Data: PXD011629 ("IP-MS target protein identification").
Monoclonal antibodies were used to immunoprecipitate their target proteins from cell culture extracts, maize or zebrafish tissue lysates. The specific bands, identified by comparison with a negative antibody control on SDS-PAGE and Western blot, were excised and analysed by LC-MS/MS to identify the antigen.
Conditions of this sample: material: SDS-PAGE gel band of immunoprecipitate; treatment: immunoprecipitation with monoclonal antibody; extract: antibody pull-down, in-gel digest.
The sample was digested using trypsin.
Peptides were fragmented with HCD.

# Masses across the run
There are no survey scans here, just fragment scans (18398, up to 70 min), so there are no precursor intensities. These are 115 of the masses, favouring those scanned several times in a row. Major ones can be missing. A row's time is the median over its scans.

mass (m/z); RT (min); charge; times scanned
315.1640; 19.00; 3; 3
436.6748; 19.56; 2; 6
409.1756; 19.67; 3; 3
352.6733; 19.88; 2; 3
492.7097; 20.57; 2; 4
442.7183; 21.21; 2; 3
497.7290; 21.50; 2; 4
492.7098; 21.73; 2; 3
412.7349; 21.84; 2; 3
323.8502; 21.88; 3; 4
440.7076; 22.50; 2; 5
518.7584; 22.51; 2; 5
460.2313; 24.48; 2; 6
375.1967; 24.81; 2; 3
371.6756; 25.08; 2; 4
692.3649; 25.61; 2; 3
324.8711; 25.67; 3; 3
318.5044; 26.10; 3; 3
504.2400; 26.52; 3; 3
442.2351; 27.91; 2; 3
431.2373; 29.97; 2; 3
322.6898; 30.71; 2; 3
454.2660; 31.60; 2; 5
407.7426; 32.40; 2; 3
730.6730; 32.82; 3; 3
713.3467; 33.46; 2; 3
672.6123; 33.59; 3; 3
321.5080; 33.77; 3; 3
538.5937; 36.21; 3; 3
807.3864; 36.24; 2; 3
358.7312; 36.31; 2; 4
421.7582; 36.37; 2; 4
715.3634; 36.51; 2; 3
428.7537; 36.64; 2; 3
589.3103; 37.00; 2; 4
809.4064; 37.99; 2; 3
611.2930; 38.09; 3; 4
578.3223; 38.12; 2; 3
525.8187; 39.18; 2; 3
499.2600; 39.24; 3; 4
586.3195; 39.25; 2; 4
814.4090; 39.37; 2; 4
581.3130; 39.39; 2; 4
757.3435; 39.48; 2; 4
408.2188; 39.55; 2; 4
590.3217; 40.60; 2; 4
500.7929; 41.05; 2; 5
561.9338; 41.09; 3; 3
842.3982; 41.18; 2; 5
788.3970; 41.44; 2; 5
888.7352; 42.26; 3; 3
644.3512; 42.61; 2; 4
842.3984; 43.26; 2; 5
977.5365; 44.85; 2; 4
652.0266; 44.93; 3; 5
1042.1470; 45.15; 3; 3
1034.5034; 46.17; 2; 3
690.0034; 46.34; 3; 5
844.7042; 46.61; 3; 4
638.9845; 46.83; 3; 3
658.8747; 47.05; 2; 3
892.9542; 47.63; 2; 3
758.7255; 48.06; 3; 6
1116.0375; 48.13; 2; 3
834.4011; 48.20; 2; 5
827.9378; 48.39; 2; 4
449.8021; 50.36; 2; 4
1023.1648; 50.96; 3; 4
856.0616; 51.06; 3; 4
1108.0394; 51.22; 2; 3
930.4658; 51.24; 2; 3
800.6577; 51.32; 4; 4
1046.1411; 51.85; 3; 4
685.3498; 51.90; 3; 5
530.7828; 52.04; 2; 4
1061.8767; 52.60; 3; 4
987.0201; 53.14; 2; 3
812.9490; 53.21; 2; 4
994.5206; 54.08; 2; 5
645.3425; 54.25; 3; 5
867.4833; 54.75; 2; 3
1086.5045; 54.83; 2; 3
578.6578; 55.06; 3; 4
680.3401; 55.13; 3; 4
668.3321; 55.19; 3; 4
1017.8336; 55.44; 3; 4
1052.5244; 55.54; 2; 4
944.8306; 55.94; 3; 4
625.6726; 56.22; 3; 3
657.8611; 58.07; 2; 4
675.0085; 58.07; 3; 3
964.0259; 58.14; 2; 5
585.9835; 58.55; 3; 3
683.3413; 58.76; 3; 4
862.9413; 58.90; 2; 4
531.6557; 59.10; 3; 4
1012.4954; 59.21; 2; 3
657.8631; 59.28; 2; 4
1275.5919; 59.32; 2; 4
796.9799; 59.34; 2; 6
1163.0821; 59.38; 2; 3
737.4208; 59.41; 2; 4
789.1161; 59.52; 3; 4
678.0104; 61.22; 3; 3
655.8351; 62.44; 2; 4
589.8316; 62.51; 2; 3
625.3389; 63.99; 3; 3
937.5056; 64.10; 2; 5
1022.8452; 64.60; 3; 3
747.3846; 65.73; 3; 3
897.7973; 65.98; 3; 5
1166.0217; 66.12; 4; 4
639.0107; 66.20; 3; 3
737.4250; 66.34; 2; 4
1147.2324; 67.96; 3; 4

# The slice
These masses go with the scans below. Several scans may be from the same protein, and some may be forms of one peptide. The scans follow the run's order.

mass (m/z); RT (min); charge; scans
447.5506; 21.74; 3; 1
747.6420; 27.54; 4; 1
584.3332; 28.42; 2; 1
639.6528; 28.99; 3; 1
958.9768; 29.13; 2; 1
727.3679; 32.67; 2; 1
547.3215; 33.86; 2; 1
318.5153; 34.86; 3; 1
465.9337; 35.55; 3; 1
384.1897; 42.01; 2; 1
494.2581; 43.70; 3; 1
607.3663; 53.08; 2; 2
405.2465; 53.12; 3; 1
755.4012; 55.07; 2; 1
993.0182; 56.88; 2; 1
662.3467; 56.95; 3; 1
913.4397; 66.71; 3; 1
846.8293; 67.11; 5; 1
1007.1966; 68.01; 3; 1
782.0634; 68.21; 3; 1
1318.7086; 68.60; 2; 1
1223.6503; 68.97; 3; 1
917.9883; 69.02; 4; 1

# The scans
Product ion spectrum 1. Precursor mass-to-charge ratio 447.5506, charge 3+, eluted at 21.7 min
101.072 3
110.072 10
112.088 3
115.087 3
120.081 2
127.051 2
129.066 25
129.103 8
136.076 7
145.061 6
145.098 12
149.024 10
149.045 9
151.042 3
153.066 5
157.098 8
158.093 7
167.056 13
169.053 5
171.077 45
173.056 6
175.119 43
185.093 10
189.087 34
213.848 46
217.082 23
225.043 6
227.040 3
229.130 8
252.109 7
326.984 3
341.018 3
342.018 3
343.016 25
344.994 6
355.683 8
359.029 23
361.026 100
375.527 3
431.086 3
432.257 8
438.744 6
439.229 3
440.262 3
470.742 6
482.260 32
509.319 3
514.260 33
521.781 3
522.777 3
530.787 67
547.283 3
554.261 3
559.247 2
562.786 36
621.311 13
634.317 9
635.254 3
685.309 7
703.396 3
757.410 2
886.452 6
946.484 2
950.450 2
Top hit: TDPSVRPM(ox)HER
Assignment confidence: 99%
Protein: OCIA domain-containing protein 1 (OCIAD1, Q9NX40, Homo sapiens)
Peak assignments: immonium H = 110.07; immonium R-NH3 = 112.09; y1-NH3 = 158.09; y1 = 175.12; a2 = 189.09; b2 = 217.08; y9 3+ = 375.53; y7-CH4SO 2+ = 438.74; int(PSVR) = 440.26; y7 2+ = 470.74; y8-CH4SO 2+ = 482.26; y8 2+ = 514.26; y9-CH4SO 2+ = 530.79; y9 2+ = 562.79; y5-CH4SO = 621.31; y5 = 685.31

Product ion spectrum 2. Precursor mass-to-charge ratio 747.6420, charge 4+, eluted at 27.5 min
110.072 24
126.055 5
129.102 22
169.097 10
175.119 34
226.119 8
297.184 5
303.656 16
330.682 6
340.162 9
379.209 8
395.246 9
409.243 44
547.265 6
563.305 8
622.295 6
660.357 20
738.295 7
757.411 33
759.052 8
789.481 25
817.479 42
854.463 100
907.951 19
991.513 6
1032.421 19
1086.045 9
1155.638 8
Top hit: GRKPHQIPASTPQNPATSQHPPPPPGHR
Assignment confidence: 90%
Protein: T-cell surface antigen CD2 (CD2, P06729, Homo sapiens)
Peak assignments: immonium H = 110.07; int(PA) = 169.10; y1 = 175.12; int(PQ) = 226.12; y6 2+ = 330.68; int(PQN) = 340.16; y7 2+ = 379.21; b7 2+ = 409.24; y5 = 563.31; int(PATSQH) = 622.30; y6 = 660.36; y7 = 757.41; a7 = 789.48; b7 = 817.48; y8 = 854.46; y17 2+ = 907.95; y9 = 991.51; y21 2+ = 1086.05; b11-H2O = 1155.64

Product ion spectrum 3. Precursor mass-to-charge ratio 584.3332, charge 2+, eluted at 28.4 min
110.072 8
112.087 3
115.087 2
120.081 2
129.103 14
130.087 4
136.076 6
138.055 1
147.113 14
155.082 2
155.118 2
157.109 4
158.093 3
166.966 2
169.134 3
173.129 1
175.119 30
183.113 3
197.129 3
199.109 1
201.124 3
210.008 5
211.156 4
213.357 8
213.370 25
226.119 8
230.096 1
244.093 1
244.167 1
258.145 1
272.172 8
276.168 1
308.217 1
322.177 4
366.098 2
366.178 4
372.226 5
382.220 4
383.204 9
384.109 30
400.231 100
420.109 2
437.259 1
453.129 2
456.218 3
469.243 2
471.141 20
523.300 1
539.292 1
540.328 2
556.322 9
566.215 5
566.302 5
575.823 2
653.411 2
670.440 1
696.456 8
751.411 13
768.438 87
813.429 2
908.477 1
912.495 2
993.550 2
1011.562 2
Top hit: RVVGQLDPQR
Assignment confidence: 99%
Protein: Glutaminyl-peptide cyclotransferase-like protein (QPCTL, Q9NXS2, Homo sapiens)
Peak assignments: immonium R-NH3 = 112.09; y1-H2O = 157.11; y1-NH3 = 158.09; y1 = 175.12; int(PQ) = 226.12; y3-H2O = 382.22; y3-NH3 = 383.20; y3 = 400.23; b5-NH3 = 523.30; b5 = 540.33; p-NH3 2+ = 575.82; b6 = 653.41; b7-NH3 = 751.41; b7 = 768.44; y7 = 813.43; y8 = 912.50; b9 = 993.55; y9 = 1011.56

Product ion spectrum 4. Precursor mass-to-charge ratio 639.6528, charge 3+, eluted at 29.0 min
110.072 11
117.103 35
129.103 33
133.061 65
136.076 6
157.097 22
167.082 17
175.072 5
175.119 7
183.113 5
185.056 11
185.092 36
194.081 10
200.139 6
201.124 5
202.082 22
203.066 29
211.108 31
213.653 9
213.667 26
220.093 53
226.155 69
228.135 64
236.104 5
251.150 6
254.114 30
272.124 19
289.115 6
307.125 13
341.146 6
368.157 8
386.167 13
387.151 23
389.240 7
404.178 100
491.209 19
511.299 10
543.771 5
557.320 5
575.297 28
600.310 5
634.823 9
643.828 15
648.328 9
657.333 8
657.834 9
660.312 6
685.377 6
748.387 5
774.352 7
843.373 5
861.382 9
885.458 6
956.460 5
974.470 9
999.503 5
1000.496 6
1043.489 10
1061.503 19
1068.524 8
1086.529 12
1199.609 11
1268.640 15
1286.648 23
Top hit: VQPKPPHGAAENSLSPSSN
Assignment confidence: 90%
Protein: T-cell surface antigen CD2 (CD2, P06729, Homo sapiens)
Peak assignments: immonium H = 110.07; y1 = 133.06; int(SP-CO) = 157.10; int(SP-H2O) = 167.08; int(SS) = 175.07; int(SL-H2O) = 183.11; int(SP) = 185.09; a2 = 200.14; int(SL) = 201.12; y2-H2O = 202.08; y2-NH3 = 203.07; b2-NH3 = 211.11; y2 = 220.09; int(PK) = 226.16; b2 = 228.14; int(AAE-H2O) = 254.11; int(AAE) = 272.12; y3-H2O = 289.12; y3 = 307.13; y4-H2O = 386.17; y4-NH3 = 387.15; y4 = 404.18; y5 = 491.21; int(PKPPH) = 557.32; b13-H2O 2+ = 648.33; b13 2+ = 657.33; b13 2+ iso1 = 657.83; b15-H2O 2+ = 748.39

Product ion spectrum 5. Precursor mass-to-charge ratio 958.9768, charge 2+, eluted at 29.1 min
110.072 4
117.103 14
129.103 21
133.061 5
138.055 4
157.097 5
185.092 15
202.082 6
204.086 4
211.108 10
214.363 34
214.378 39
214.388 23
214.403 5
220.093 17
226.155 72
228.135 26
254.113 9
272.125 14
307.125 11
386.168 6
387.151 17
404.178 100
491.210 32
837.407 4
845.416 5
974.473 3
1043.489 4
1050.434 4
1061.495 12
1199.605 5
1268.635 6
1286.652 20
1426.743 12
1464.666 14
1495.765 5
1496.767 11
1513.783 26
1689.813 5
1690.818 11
The same neutral mass as scan 4, at another charge and at about the same time. The peaks in common include scan 4's b2, y1, y2, y3, y4 and y5.
Top hit: VQPKPPHGAAENSLSPSSN
Assignment confidence: 90%
Protein: T-cell surface antigen CD2 (CD2, P06729, Homo sapiens)
Peak assignments: immonium H = 110.07; y1 = 133.06; int(SP-CO) = 157.10; int(SP) = 185.09; y2-H2O = 202.08; b2-NH3 = 211.11; y2 = 220.09; int(PK) = 226.16; b2 = 228.14; int(AAE-H2O) = 254.11; int(AAE) = 272.13; y3 = 307.13; y4-H2O = 386.17; y4-NH3 = 387.15; y4 = 404.18; y5 = 491.21; y17 2+ = 845.42; b14 = 1426.74; y15 = 1464.67; b15-H2O = 1495.77; b15 = 1513.78; y17 = 1689.81

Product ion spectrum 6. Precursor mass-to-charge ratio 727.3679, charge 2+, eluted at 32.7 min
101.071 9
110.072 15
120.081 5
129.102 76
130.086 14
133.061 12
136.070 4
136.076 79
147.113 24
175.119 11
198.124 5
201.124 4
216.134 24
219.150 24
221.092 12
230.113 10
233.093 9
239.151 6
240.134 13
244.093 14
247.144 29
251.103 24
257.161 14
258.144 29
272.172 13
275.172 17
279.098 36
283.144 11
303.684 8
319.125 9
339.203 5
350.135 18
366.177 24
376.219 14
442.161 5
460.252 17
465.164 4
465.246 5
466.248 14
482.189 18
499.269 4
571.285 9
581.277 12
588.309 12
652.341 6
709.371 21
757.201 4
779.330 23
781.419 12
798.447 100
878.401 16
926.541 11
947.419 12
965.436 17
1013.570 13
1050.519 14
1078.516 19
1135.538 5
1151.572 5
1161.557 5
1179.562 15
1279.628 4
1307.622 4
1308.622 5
Top hit: NRESYEVSLTQK
Assignment confidence: 98%
Protein: OCIA domain-containing protein 1 (OCIAD1, Q9NX40, Homo sapiens)
Peak assignments: immonium Q = 101.07; y1-H2O = 129.10; y1-NH3 = 130.09; immonium Y = 136.08; y1 = 147.11; y2-H2O = 257.16; y2-NH3 = 258.14; y2 = 275.17; y3 = 376.22; b10-H2O 2+ = 581.28; b6 = 779.33; b7 = 878.40; b8-H2O = 947.42; b8 = 965.44; a9 = 1050.52; b9 = 1078.52; a10 = 1151.57; b10-H2O = 1161.56; b10 = 1179.56; a11 = 1279.63; b11 = 1307.62; b11 iso1 = 1308.62

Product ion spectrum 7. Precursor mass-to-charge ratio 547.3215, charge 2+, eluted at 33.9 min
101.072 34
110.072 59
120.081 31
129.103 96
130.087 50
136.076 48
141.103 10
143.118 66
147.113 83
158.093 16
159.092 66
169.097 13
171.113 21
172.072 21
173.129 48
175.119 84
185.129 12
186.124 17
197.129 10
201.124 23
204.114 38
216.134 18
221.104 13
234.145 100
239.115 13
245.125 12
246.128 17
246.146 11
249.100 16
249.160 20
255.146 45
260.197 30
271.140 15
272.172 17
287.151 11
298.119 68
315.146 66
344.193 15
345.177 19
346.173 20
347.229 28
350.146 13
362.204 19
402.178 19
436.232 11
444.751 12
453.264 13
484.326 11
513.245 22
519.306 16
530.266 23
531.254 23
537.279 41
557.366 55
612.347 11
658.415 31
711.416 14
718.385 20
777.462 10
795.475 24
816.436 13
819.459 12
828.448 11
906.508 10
Top hit: GIQHTPISIK
Assignment confidence: 99%
Protein: Protein O-linked-mannose beta-1,2-N-acetylglucosaminyltransferase 1 (POMGNT1, Q8WZA1, Homo sapiens)
Peak assignments: immonium Q = 101.07; immonium H = 110.07; y1-H2O = 129.10; y1-NH3 = 130.09; a2 = 143.12; y1 = 147.11; b2 = 171.11; y2 = 260.20; y3 = 347.23; b4 = 436.23; y8-H2O 2+ = 453.26; b5 = 537.28; y5 = 557.37; y6 = 658.42; y7-H2O = 777.46; y7 = 795.48; b8-H2O = 816.44; y8-NH3 = 906.51

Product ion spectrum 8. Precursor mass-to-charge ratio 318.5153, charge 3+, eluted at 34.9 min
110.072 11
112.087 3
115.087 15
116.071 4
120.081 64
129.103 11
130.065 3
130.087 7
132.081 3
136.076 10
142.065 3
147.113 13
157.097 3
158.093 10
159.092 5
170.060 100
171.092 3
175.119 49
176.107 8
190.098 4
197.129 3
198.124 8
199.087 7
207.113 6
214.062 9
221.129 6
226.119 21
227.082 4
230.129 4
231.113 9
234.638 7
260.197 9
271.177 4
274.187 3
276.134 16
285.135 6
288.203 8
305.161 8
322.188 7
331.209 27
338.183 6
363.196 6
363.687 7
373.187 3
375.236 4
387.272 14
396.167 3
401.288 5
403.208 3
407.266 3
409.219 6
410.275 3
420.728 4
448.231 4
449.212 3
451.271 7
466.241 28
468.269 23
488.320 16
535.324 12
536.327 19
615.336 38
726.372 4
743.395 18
Top hit: LPQFHGVR
Assignment confidence: 99%
Protein: ORM1-like protein 2 (ORMDL2, Q53FV1, Homo sapiens) (or a close relative)
Peak assignments: immonium H = 110.07; immonium R-NH3 = 112.09; immonium F = 120.08; y1-NH3 = 158.09; y1 = 175.12; y4 2+ = 234.64; y2 = 274.19; y3 = 331.21; y6-NH3 2+ = 363.69; int(PQF) = 373.19; y7 2+ = 420.73; y4 = 468.27; y5 = 615.34; y6-NH3 = 726.37; y6 = 743.40

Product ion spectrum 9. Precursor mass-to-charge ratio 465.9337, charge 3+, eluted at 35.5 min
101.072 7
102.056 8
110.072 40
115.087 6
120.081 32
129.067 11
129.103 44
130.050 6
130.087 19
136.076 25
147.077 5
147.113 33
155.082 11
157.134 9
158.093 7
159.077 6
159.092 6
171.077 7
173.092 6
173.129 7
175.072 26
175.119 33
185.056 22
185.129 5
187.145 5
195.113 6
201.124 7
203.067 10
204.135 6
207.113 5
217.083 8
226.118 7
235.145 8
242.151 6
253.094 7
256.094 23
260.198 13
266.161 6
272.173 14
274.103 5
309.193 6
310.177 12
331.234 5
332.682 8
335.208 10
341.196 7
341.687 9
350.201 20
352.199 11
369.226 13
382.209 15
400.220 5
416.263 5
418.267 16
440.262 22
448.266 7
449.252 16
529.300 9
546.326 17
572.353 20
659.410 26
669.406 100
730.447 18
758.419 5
Top hit: HKFNTVPGVQLR
Assignment confidence: 90%
Protein: Protein O-linked-mannose beta-1,2-N-acetylglucosaminyltransferase 1 (POMGNT1, Q8WZA1, Homo sapiens)
Peak assignments: immonium Q = 101.07; immonium H = 110.07; immonium F = 120.08; y1-NH3 = 158.09; y1 = 175.12; b2 = 266.16; y6 2+ = 335.21; int(PGVQ) = 382.21; y3 = 416.26; y5 = 572.35; y6 = 669.41
Looks chimeric with: DSALQSALK, charge 2, m/z 466.76; its peaks: y1 = 147.11; b2 = 203.07; y2 = 260.20; b3 = 274.10; y3 = 331.23; y4 = 418.27; y5 = 546.33; y6 = 659.41; y7 = 730.45

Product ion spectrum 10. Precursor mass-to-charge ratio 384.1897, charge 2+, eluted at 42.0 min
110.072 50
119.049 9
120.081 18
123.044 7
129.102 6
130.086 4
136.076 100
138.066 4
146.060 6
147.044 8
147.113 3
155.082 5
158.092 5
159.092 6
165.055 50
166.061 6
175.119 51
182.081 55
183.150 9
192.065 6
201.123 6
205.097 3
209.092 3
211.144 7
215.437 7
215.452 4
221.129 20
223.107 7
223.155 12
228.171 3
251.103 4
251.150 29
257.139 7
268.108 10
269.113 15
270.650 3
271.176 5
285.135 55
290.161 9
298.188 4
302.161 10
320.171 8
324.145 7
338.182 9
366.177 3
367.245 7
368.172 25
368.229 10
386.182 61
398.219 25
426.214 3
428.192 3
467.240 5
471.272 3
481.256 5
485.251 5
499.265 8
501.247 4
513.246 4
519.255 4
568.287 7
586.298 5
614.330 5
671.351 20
Top hit: no reliable match

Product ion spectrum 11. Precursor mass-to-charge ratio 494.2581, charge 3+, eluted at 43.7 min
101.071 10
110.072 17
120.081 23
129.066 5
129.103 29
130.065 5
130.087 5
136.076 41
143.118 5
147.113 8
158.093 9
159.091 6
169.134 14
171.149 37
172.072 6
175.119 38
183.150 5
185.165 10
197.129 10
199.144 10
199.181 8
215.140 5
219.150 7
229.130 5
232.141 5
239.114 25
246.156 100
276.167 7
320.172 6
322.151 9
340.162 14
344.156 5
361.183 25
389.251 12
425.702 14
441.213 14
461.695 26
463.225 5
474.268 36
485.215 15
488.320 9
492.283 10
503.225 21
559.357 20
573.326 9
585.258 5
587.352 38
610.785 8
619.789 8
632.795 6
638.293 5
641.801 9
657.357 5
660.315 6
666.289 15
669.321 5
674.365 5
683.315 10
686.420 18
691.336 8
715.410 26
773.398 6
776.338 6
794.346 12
Top hit: unassigned

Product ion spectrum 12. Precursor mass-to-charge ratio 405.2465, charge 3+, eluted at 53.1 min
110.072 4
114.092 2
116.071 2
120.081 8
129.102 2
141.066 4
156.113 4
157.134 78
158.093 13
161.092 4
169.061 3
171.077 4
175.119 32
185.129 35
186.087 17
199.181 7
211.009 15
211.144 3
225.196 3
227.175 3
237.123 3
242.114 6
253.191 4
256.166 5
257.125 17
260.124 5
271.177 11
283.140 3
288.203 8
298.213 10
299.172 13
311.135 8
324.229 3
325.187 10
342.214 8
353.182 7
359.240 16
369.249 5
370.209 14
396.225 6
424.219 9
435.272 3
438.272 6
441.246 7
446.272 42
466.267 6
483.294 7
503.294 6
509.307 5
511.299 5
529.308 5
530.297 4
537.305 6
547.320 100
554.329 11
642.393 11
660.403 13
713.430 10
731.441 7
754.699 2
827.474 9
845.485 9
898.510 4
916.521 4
Top hit: ALLANALTSALR
Assignment confidence: 99%
Protein: Transmembrane protein 33 (TMEM33, P57088, Homo sapiens)
Peak assignments: a2 = 157.13; y1-NH3 = 158.09; y1 = 175.12; b2 = 185.13; int(AN) = 186.09; int(LL-CO) = 199.18; int(LL) = 227.18; int(TSA-H2O) = 242.11; int(ANA) = 257.13; int(TSA) = 260.12; y2-NH3 = 271.18; y2 = 288.20; b3 = 298.21; int(LAN) = 299.17; y3-NH3 = 342.21; y3 = 359.24; b4 = 369.25; int(LANA) = 370.21; y4 = 446.27; b5-NH3 = 466.27; b5 = 483.29; y5-H2O = 529.31; y5-NH3 = 530.30; b6-NH3 = 537.31; y5 = 547.32; b6 = 554.33; y6-H2O = 642.39; y6 = 660.40; y7-H2O = 713.43; y7 = 731.44; y8-H2O = 827.47; y8 = 845.49; y9-H2O = 898.51; y9 = 916.52

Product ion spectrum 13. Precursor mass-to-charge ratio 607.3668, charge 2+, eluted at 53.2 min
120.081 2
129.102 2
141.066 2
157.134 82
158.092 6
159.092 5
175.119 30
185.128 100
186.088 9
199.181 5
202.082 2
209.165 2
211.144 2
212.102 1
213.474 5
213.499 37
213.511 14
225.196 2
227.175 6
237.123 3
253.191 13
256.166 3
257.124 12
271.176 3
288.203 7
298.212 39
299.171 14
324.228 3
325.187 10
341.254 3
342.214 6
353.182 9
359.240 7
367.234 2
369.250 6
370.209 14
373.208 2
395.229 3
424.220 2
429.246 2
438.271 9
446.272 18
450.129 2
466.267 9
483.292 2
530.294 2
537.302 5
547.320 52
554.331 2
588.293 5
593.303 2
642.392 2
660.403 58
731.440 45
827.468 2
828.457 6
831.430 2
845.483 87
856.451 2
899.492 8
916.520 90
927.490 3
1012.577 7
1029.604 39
The same neutral mass as scan 12, at another charge and at about the same time. Shared peaks include scan 12's y2, y3, y4, y5, y6, y7, y8 and y9.
Top hit: ALLANALTSALR
Assignment confidence: 99%
Protein: Transmembrane protein 33 (TMEM33, P57088, Homo sapiens)
Peak assignments: a2 = 157.13; y1-NH3 = 158.09; y1 = 175.12; b2 = 185.13; int(AN) = 186.09; int(LL-CO) = 199.18; int(LL) = 227.18; int(ANA) = 257.12; y2-NH3 = 271.18; y2 = 288.20; b3 = 298.21; int(LAN) = 299.17; a4 = 341.25; y3-NH3 = 342.21; y3 = 359.24; b4 = 369.25; int(LANA) = 370.21; int(ALTS) = 373.21; y4-NH3 = 429.25; y4 = 446.27; b5-NH3 = 466.27; b5 = 483.29; y5-NH3 = 530.29; b6-NH3 = 537.30; y5 = 547.32; b6 = 554.33; y6-H2O = 642.39; y6 = 660.40; y7 = 731.44; y8-H2O = 827.47; y8-NH3 = 828.46; y8 = 845.48; y9-NH3 = 899.49; y9 = 916.52; y10-NH3 = 1012.58; y10 = 1029.60

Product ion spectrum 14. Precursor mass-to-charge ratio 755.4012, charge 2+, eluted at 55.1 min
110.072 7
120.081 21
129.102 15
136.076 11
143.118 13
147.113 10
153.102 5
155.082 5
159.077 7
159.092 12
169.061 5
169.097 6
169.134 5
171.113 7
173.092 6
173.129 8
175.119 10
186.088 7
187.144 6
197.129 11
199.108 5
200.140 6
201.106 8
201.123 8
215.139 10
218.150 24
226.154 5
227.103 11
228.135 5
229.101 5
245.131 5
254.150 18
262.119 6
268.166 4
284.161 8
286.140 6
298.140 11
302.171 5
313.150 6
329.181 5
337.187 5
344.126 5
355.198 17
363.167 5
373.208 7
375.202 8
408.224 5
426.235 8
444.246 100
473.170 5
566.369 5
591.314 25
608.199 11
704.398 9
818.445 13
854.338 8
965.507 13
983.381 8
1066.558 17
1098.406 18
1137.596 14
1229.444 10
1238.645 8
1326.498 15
Top hit: ASLTATFNLFPEAK
Assignment confidence: 99%
Protein: Protein O-linked-mannose beta-1,2-N-acetylglucosaminyltransferase 1 (POMGNT1, Q8WZA1, Homo sapiens)
Peak assignments: immonium F = 120.08; y1-H2O = 129.10; y1 = 147.11; int(TA-H2O) = 155.08; b2 = 159.08; int(TA) = 173.09; int(LT-CO) = 187.14; int(LT-H2O) = 197.13; int(PE-CO) = 199.11; y2-H2O = 200.14; y2-NH3 = 201.12; int(LT) = 215.14; y2 = 218.15; int(PE) = 227.10; int(NL) = 228.14; b3-H2O = 254.15; int(FN) = 262.12; int(SLT-H2O) = 284.16; int(PEA) = 298.14; int(SLT) = 302.17; y3-H2O = 329.18; b4-H2O = 355.20; int(TFN) = 363.17; b4 = 373.21; int(FNL) = 375.20; b5-H2O = 426.24; b5 = 444.25; y5 = 591.31; y6 = 704.40; y7 = 818.45; y8 = 965.51; b10 = 1066.56; y10 = 1137.60; y11 = 1238.65

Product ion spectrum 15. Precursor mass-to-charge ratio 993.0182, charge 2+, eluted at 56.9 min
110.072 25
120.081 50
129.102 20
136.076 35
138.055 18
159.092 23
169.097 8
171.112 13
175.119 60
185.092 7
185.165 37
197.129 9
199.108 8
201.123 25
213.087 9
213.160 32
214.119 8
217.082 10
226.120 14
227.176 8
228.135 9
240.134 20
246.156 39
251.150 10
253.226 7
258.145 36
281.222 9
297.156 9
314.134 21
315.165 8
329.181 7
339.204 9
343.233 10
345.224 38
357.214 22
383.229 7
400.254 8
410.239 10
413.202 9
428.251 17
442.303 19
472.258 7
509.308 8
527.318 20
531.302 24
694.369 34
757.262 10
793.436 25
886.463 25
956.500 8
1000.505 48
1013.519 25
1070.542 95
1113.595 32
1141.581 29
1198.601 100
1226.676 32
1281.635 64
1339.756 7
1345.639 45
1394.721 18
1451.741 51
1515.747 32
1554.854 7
Top hit: VLSGLGLM(ox)GAGGYVYWVAR
Assignment confidence: 99%
Protein: Distal membrane-arm assembly complex protein 1 (DMAC1, Q96GE9, Homo sapiens)
Peak assignments: immonium Y = 136.08; immonium W = 159.09; int(GL) = 171.11; y1 = 175.12; a2 = 185.17; int(LS) = 201.12; b2 = 213.16; int(GLG) = 228.14; int(LSG-H2O) = 240.13; y2 = 246.16; int(LSG) = 258.15; int(SGLG) = 315.17; b4-H2O = 339.20; y3 = 345.22; b4 = 357.21; b6-H2O = 509.31; b6 = 527.32; y4 = 531.30; y5 = 694.37; y6 = 793.44; y7 = 956.50; y8 = 1013.52; y9 = 1070.54; y10 = 1141.58; y11 = 1198.60; y12-CH4SO = 1281.64; y12 = 1345.64; y13-CH4SO = 1394.72; y14-CH4SO = 1451.74; y14 = 1515.75

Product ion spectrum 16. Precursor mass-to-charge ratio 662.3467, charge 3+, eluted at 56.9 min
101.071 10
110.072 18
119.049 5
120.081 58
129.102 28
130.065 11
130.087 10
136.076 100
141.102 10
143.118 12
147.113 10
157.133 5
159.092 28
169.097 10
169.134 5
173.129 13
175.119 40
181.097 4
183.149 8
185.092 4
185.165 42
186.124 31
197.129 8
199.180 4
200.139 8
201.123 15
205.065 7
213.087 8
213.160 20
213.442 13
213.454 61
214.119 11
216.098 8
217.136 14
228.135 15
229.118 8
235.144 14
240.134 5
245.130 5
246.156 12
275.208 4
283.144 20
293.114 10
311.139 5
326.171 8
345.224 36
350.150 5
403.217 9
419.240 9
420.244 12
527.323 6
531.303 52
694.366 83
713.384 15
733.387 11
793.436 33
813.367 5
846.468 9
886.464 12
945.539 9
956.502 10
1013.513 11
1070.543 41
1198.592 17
Same neutral mass as scan 15, in a different charge state and at about the same time. Shared peaks include that scan's y3, y4, y5, y6, y7, y8, y9 and y11.
Top hit: VLSGLGLM(ox)GAGGYVYWVAR
Assignment confidence: 99%
Protein: Distal membrane-arm assembly complex protein 1 (DMAC1, Q96GE9, Homo sapiens)
Peak assignments: immonium Y = 136.08; immonium W = 159.09; int(LS-CO) = 173.13; y1 = 175.12; a2 = 185.17; int(LS) = 201.12; int(M(ox)G) = 205.07; b2 = 213.16; int(GLG) = 228.14; y2 = 246.16; y3 = 345.22; int(YW) = 350.15; b6 = 527.32; y4 = 531.30; y5 = 694.37; y6 = 793.44; y7 = 956.50; y8 = 1013.51; y9 = 1070.54; y11 = 1198.59

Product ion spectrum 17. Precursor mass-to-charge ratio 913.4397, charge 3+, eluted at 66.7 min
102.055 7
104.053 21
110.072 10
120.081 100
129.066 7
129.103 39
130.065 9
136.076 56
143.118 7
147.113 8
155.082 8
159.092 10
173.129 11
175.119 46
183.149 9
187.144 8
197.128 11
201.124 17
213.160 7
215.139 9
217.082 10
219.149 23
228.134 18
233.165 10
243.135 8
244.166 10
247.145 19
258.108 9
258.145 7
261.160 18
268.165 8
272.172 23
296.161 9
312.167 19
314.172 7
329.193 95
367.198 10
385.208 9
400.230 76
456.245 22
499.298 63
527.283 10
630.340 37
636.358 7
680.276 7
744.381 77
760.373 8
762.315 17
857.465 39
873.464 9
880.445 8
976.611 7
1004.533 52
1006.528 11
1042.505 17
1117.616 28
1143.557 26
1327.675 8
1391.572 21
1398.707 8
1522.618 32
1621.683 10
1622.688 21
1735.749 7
Top hit: VFDTYSPHEDEAMVLFLNMVAPGR
Assignment confidence: 99%
Protein: Protein O-linked-mannose beta-1,2-N-acetylglucosaminyltransferase 1 (POMGNT1, Q8WZA1, Homo sapiens)
Peak assignments: immonium E = 102.06; immonium M = 104.05; immonium H = 110.07; immonium F = 120.08; immonium Y = 136.08; int(PG) = 155.08; y1 = 175.12; int(VL) = 213.16; int(DT) = 217.08; a2 = 219.15; int(LN) = 228.13; int(LF-CO) = 233.17; b2 = 247.15; int(LF) = 261.16; int(VAP) = 268.17; y3-NH3 = 312.17; y3 = 329.19; y4 = 400.23; y5 = 499.30; y6 = 630.34; y7 = 744.38; y8 = 857.47; y9 = 1004.53; y10 = 1117.62; b12 = 1391.57; b13 = 1522.62; b14 = 1621.68

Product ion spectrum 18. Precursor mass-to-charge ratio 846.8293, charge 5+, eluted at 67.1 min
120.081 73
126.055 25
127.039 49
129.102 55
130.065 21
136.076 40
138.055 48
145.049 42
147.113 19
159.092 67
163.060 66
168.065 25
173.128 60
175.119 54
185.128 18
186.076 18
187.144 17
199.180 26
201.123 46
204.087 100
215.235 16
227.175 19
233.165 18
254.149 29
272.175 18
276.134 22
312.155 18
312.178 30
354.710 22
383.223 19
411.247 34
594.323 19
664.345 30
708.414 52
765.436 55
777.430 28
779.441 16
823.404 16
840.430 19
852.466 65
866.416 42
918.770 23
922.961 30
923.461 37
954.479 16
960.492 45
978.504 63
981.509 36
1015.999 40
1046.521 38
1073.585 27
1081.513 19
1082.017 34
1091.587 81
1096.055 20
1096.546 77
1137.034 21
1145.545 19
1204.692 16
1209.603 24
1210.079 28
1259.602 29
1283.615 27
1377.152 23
Top hit: KYSVWVGGSILASLSTFQQM(ox)WISKQEYDESGPSIVHR
Assignment confidence: 85%
Protein: POTE ankyrin domain family member E (POTEE, Q6S8J3, Homo sapiens) (or a close relative)
Peak assignments: immonium F = 120.08; immonium Y = 136.08; immonium W = 159.09; y1 = 175.12; y2 = 312.18; y6 2+ = 354.71; y7 2+ = 383.22; y3 = 411.25; b5 = 664.35; y6 = 708.41; y7 = 765.44; y8 = 852.47; y15 2+ = 866.42; y16 2+ = 922.96; y16 2+ iso1 = 923.46; y9 = 981.51; y17 2+ = 1016.00; y10 = 1096.55; y11 = 1259.60

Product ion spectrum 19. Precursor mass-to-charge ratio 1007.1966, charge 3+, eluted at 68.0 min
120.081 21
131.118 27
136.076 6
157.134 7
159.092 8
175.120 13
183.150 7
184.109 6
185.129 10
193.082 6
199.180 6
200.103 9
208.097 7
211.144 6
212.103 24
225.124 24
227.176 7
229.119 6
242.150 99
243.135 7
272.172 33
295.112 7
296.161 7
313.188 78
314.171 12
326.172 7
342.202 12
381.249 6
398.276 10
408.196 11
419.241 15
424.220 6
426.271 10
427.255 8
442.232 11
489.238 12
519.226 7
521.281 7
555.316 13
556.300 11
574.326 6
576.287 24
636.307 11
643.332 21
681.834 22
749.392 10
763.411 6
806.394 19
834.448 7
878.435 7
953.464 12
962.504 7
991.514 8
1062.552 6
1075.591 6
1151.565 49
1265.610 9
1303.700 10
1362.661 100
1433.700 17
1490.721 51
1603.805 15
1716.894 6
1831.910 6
Top hit: IQAIELFM(ox)LLDLLGAPNPTFYSHFPR
Assignment confidence: 99%
Protein: Glutaminyl-peptide cyclotransferase-like protein (QPCTL, Q9NXS2, Homo sapiens)
Peak assignments: immonium F = 120.08; immonium Y = 136.08; int(AI-CO) = 157.13; y1 = 175.12; int(PN-CO) = 184.11; int(AI) = 185.13; int(LL-CO) = 199.18; int(QA) = 200.10; int(PN) = 212.10; b2-NH3 = 225.12; int(LL) = 227.18; int(LD) = 229.12; b2 = 242.15; int(IE) = 243.14; y2 = 272.17; int(FM(ox)) = 295.11; b3-NH3 = 296.16; b3 = 313.19; int(AIE) = 314.17; int(LLD) = 342.20; a4 = 398.28; int(LFM(ox)) = 408.20; y3 = 419.24; b4 = 426.27; int(AIEL) = 427.26; int(QAIE) = 442.23; int(M(ox)LLD) = 489.24; int(LFM(ox)L) = 521.28; b5 = 555.32; y4 = 556.30; y9 2+ = 576.29; y5 = 643.33; y11 2+ = 681.83; y6 = 806.39; y7 = 953.46; b8 = 962.50; b9 = 1075.59; y9 = 1151.57; y10 = 1265.61; b11 = 1303.70; y11 = 1362.66; y12 = 1433.70; y13 = 1490.72; y14 = 1603.81; y15 = 1716.89; y16 = 1831.91

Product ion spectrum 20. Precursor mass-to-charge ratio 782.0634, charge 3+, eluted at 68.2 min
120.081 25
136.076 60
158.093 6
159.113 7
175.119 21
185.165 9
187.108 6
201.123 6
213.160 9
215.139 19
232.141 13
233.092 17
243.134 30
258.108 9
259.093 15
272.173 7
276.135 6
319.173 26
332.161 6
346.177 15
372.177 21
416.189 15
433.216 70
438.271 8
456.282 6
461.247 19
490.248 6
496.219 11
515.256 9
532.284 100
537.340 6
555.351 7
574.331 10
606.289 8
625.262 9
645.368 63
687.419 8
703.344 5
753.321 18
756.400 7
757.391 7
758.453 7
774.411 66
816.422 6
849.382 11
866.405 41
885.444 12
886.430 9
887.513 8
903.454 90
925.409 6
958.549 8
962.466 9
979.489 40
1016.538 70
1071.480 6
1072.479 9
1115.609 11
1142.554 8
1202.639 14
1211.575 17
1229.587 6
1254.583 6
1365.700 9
Top hit: YGFQEQLLYSVLEELVNSGR
Assignment confidence: 99%
Protein: E3 UFM1-protein ligase 1 (UFL1, O94874, Homo sapiens)
Peak assignments: immonium F = 120.08; immonium Y = 136.08; y1-NH3 = 158.09; int(SV-CO) = 159.11; y1 = 175.12; int(VL-CO) = 185.17; int(SV) = 187.11; int(VL) = 213.16; int(LE-CO) = 215.14; y2 = 232.14; int(LE) = 243.13; int(QE) = 258.11; int(EE) = 259.09; int(FQ) = 276.14; y3 = 319.17; int(LEE) = 372.18; y4-NH3 = 416.19; y4 = 433.22; b4 = 496.22; y5-NH3 = 515.26; y5 = 532.28; b5 = 625.26; y6 = 645.37; b6 = 753.32; y7-H2O = 756.40; y7-NH3 = 757.39; y7 = 774.41; b7-NH3 = 849.38; b7 = 866.41; y8-H2O = 885.44; y8-NH3 = 886.43; y8 = 903.45; b8-NH3 = 962.47; b8 = 979.49; y9 = 1016.54; y10 = 1115.61; b9 = 1142.55; y11 = 1202.64; b10-H2O = 1211.58; b10 = 1229.59; y12 = 1365.70
Looks chimeric with: DGADIHSDLFISIAQALLGGTAR, charge 3, m/z 781.08; its peaks: y5 = 461.25; y6 = 574.33; y7 = 687.42; y8 = 758.45; b10 = 1071.48

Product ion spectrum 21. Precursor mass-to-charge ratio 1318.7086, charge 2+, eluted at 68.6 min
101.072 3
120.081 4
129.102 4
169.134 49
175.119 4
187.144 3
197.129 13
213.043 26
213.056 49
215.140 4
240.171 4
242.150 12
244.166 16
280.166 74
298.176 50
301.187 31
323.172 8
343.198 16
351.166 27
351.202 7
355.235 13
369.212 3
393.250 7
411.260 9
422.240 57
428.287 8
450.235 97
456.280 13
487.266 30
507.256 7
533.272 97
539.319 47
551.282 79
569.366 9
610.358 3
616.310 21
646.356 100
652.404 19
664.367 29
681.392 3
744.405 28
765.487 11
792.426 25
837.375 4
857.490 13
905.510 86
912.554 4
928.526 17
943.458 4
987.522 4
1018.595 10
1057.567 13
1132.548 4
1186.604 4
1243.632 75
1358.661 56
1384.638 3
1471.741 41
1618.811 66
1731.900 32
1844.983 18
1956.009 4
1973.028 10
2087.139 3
Top hit: (pyro)-QAAPVTLQLLFLDGEEALKEWGPK
Assignment confidence: 99%
Protein: Glutaminyl-peptide cyclotransferase-like protein (QPCTL, Q9NXS2, Homo sapiens)
Peak assignments: immonium Q = 101.07; immonium F = 120.08; y1-H2O = 129.10; int(PV-CO) = 169.13; int(TL-CO) = 187.14; int(PV) = 197.13; int(TL) = 215.14; int(LQ) = 242.15; y2 = 244.17; int(PVT-H2O) = 280.17; int(PVT) = 298.18; y3 = 301.19; a4 = 323.17; int(TLQ) = 343.20; b4 = 351.17; int(LQL) = 355.24; int(APVT) = 369.21; int(PVTL) = 411.26; a5 = 422.24; b5 = 450.24; int(TLQL) = 456.28; y4 = 487.27; b6-H2O = 533.27; int(PVTLQ) = 539.32; b6 = 551.28; y5 = 616.31; b7-H2O = 646.36; int(PVTLQL) = 652.40; b7 = 664.37; y6 = 744.41; b8 = 792.43; y7 = 857.49; b9 = 905.51; y8 = 928.53; b10 = 1018.60; y9 = 1057.57; y10 = 1186.60; y11 = 1243.63; y12 = 1358.66; y13 = 1471.74; y14 = 1618.81; y15 = 1731.90; y16 = 1844.98; y17-NH3 = 1956.01; y17 = 1973.03

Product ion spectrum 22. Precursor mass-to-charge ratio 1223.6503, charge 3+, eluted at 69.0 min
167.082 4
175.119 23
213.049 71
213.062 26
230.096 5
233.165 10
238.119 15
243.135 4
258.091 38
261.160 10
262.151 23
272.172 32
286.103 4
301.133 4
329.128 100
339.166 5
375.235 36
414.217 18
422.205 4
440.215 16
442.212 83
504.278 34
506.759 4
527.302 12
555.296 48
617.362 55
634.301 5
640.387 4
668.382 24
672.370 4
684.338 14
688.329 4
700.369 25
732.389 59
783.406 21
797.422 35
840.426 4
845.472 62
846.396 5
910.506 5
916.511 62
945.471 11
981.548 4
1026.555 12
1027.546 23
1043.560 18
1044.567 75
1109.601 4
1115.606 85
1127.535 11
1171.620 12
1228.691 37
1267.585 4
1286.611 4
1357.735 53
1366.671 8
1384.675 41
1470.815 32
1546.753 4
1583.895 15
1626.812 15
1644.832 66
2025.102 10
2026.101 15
Top hit: LFPPGSTPFVGATDSAVPC(cam)ALLLELAQALDLELSR
Assignment confidence: 99%
Protein: Glutaminyl-peptide cyclotransferase-like protein (QPCTL, Q9NXS2, Homo sapiens)
Peak assignments: y1 = 175.12; int(PC(cam)-CO) = 230.10; a2 = 233.17; int(LE) = 243.14; int(PC(cam)) = 258.09; b2 = 261.16; y2 = 262.15; int(PC(cam)A) = 329.13; int(PPGS) = 339.17; y3 = 375.24; int(PPGST) = 440.22; int(PC(cam)AL) = 442.21; y4 = 504.28; int(PC(cam)ALL) = 555.30; y5 = 617.36; int(PC(cam)ALLL) = 668.38; a7 = 672.37; b7 = 700.37; y6 = 732.39; b8 = 797.42; y7 = 845.47; y8 = 916.51; y9-H2O = 1026.56; y9-NH3 = 1027.55; b10 = 1043.56; y9 = 1044.57; y10 = 1115.61; b12 = 1171.62; y11 = 1228.69; y12 = 1357.74; y13 = 1470.82; y14 = 1583.90; b17-H2O = 1626.81; b17 = 1644.83; y18 = 2025.10; y18 iso1 = 2026.10

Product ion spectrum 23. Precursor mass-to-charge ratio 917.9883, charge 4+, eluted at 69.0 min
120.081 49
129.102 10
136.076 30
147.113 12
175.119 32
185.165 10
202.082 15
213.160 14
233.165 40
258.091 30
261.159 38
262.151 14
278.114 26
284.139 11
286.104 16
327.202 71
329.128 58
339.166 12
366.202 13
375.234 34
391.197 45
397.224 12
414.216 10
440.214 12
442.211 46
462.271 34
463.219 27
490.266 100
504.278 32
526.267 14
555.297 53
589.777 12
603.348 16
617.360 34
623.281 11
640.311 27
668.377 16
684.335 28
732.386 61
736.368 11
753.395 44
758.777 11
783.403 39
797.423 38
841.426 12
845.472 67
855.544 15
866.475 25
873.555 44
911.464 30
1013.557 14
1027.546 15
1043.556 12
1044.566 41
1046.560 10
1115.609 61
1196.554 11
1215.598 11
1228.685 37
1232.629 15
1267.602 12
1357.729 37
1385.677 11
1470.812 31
The same neutral mass as scan 22, at another charge and at about the same time. Recurring here: that scan's y5, y6, y7, y9, y10, y11, y12 and y13.
Top hit: LFPPGSTPFVGATDSAVPC(cam)ALLLELAQALDLELSR
Assignment confidence: 90%
Protein: Glutaminyl-peptide cyclotransferase-like protein (QPCTL, Q9NXS2, Homo sapiens)
Peak assignments: immonium F = 120.08; y1 = 175.12; a2 = 233.17; b2 = 261.16; y2 = 262.15; int(PC(cam)A) = 329.13; int(PPGS) = 339.17; y3 = 375.23; int(PPGST) = 440.21; int(PC(cam)AL) = 442.21; y4 = 504.28; int(PC(cam)ALL) = 555.30; y5 = 617.36; int(PC(cam)ALLL) = 668.38; y6 = 732.39; b8 = 797.42; y7 = 845.47; y9-NH3 = 1027.55; b10 = 1043.56; y9 = 1044.57; y10 = 1115.61; y11 = 1228.69; y12 = 1357.73; y13 = 1470.81

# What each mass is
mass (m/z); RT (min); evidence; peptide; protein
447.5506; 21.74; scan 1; TDPSVRPM(ox)HER; OCIAD1
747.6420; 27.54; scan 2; GRKPHQIPASTPQNPATSQHPPPPPGHR; CD2
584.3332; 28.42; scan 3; RVVGQLDPQR; QPCTL
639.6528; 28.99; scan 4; VQPKPPHGAAENSLSPSSN; CD2
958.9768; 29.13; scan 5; VQPKPPHGAAENSLSPSSN; CD2
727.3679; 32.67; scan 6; NRESYEVSLTQK; OCIAD1
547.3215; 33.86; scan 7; GIQHTPISIK; POMGNT1
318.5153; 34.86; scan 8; LPQFHGVR; ORMDL2 (or a close relative)
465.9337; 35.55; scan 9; HKFNTVPGVQLR; POMGNT1
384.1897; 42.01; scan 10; unlabelled; -
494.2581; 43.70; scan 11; unlabelled; -
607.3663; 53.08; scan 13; ALLANALTSALR; TMEM33
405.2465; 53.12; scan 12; ALLANALTSALR; TMEM33
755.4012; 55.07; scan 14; ASLTATFNLFPEAK; POMGNT1
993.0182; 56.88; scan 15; VLSGLGLM(ox)GAGGYVYWVAR; DMAC1
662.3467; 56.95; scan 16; VLSGLGLM(ox)GAGGYVYWVAR; DMAC1
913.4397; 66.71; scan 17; VFDTYSPHEDEAMVLFLNMVAPGR; POMGNT1
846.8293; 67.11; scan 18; KYSVWVGGSILASLSTFQQM(ox)WISKQEYDESGPSIVHR; POTEE (or a close relative)
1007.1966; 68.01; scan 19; IQAIELFM(ox)LLDLLGAPNPTFYSHFPR; QPCTL
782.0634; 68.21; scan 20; YGFQEQLLYSVLEELVNSGR; UFL1
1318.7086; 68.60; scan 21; (pyro)-QAAPVTLQLLFLDGEEALKEWGPK; QPCTL
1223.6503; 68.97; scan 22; LFPPGSTPFVGATDSAVPC(cam)ALLLELAQALDLELSR; QPCTL
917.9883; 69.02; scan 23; LFPPGSTPFVGATDSAVPC(cam)ALLLELAQALDLELSR; QPCTL

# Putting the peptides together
- Scans 1 and 6: 2 peptides of OCIA domain-containing protein 1 (OCIAD1, Q9NX40, Homo sapiens). These scans cover residues 206-228 of its 245 residues.
- Scans 2, 4 and 5: 2 peptides of T-cell surface antigen CD2 (CD2, P06729, Homo sapiens). These scans cover residues 262-289 and 333-351 of its 351 residues.
- Scans 3, 19, 21, 22 and 23: 4 peptides of Glutaminyl-peptide cyclotransferase-like protein (QPCTL, Q9NXS2, Homo sapiens). These scans cover residues 83-92, 173-207, 211-234 and 259-284 of its 382 residues.
- Scans 7, 9, 14 and 17: 4 peptides of Protein O-linked-mannose beta-1,2-N-acetylglucosaminyltransferase 1 (POMGNT1, Q8WZA1, Homo sapiens). These scans cover residues 148-171, 355-364, 374-387 and 520-531 of its 660 residues.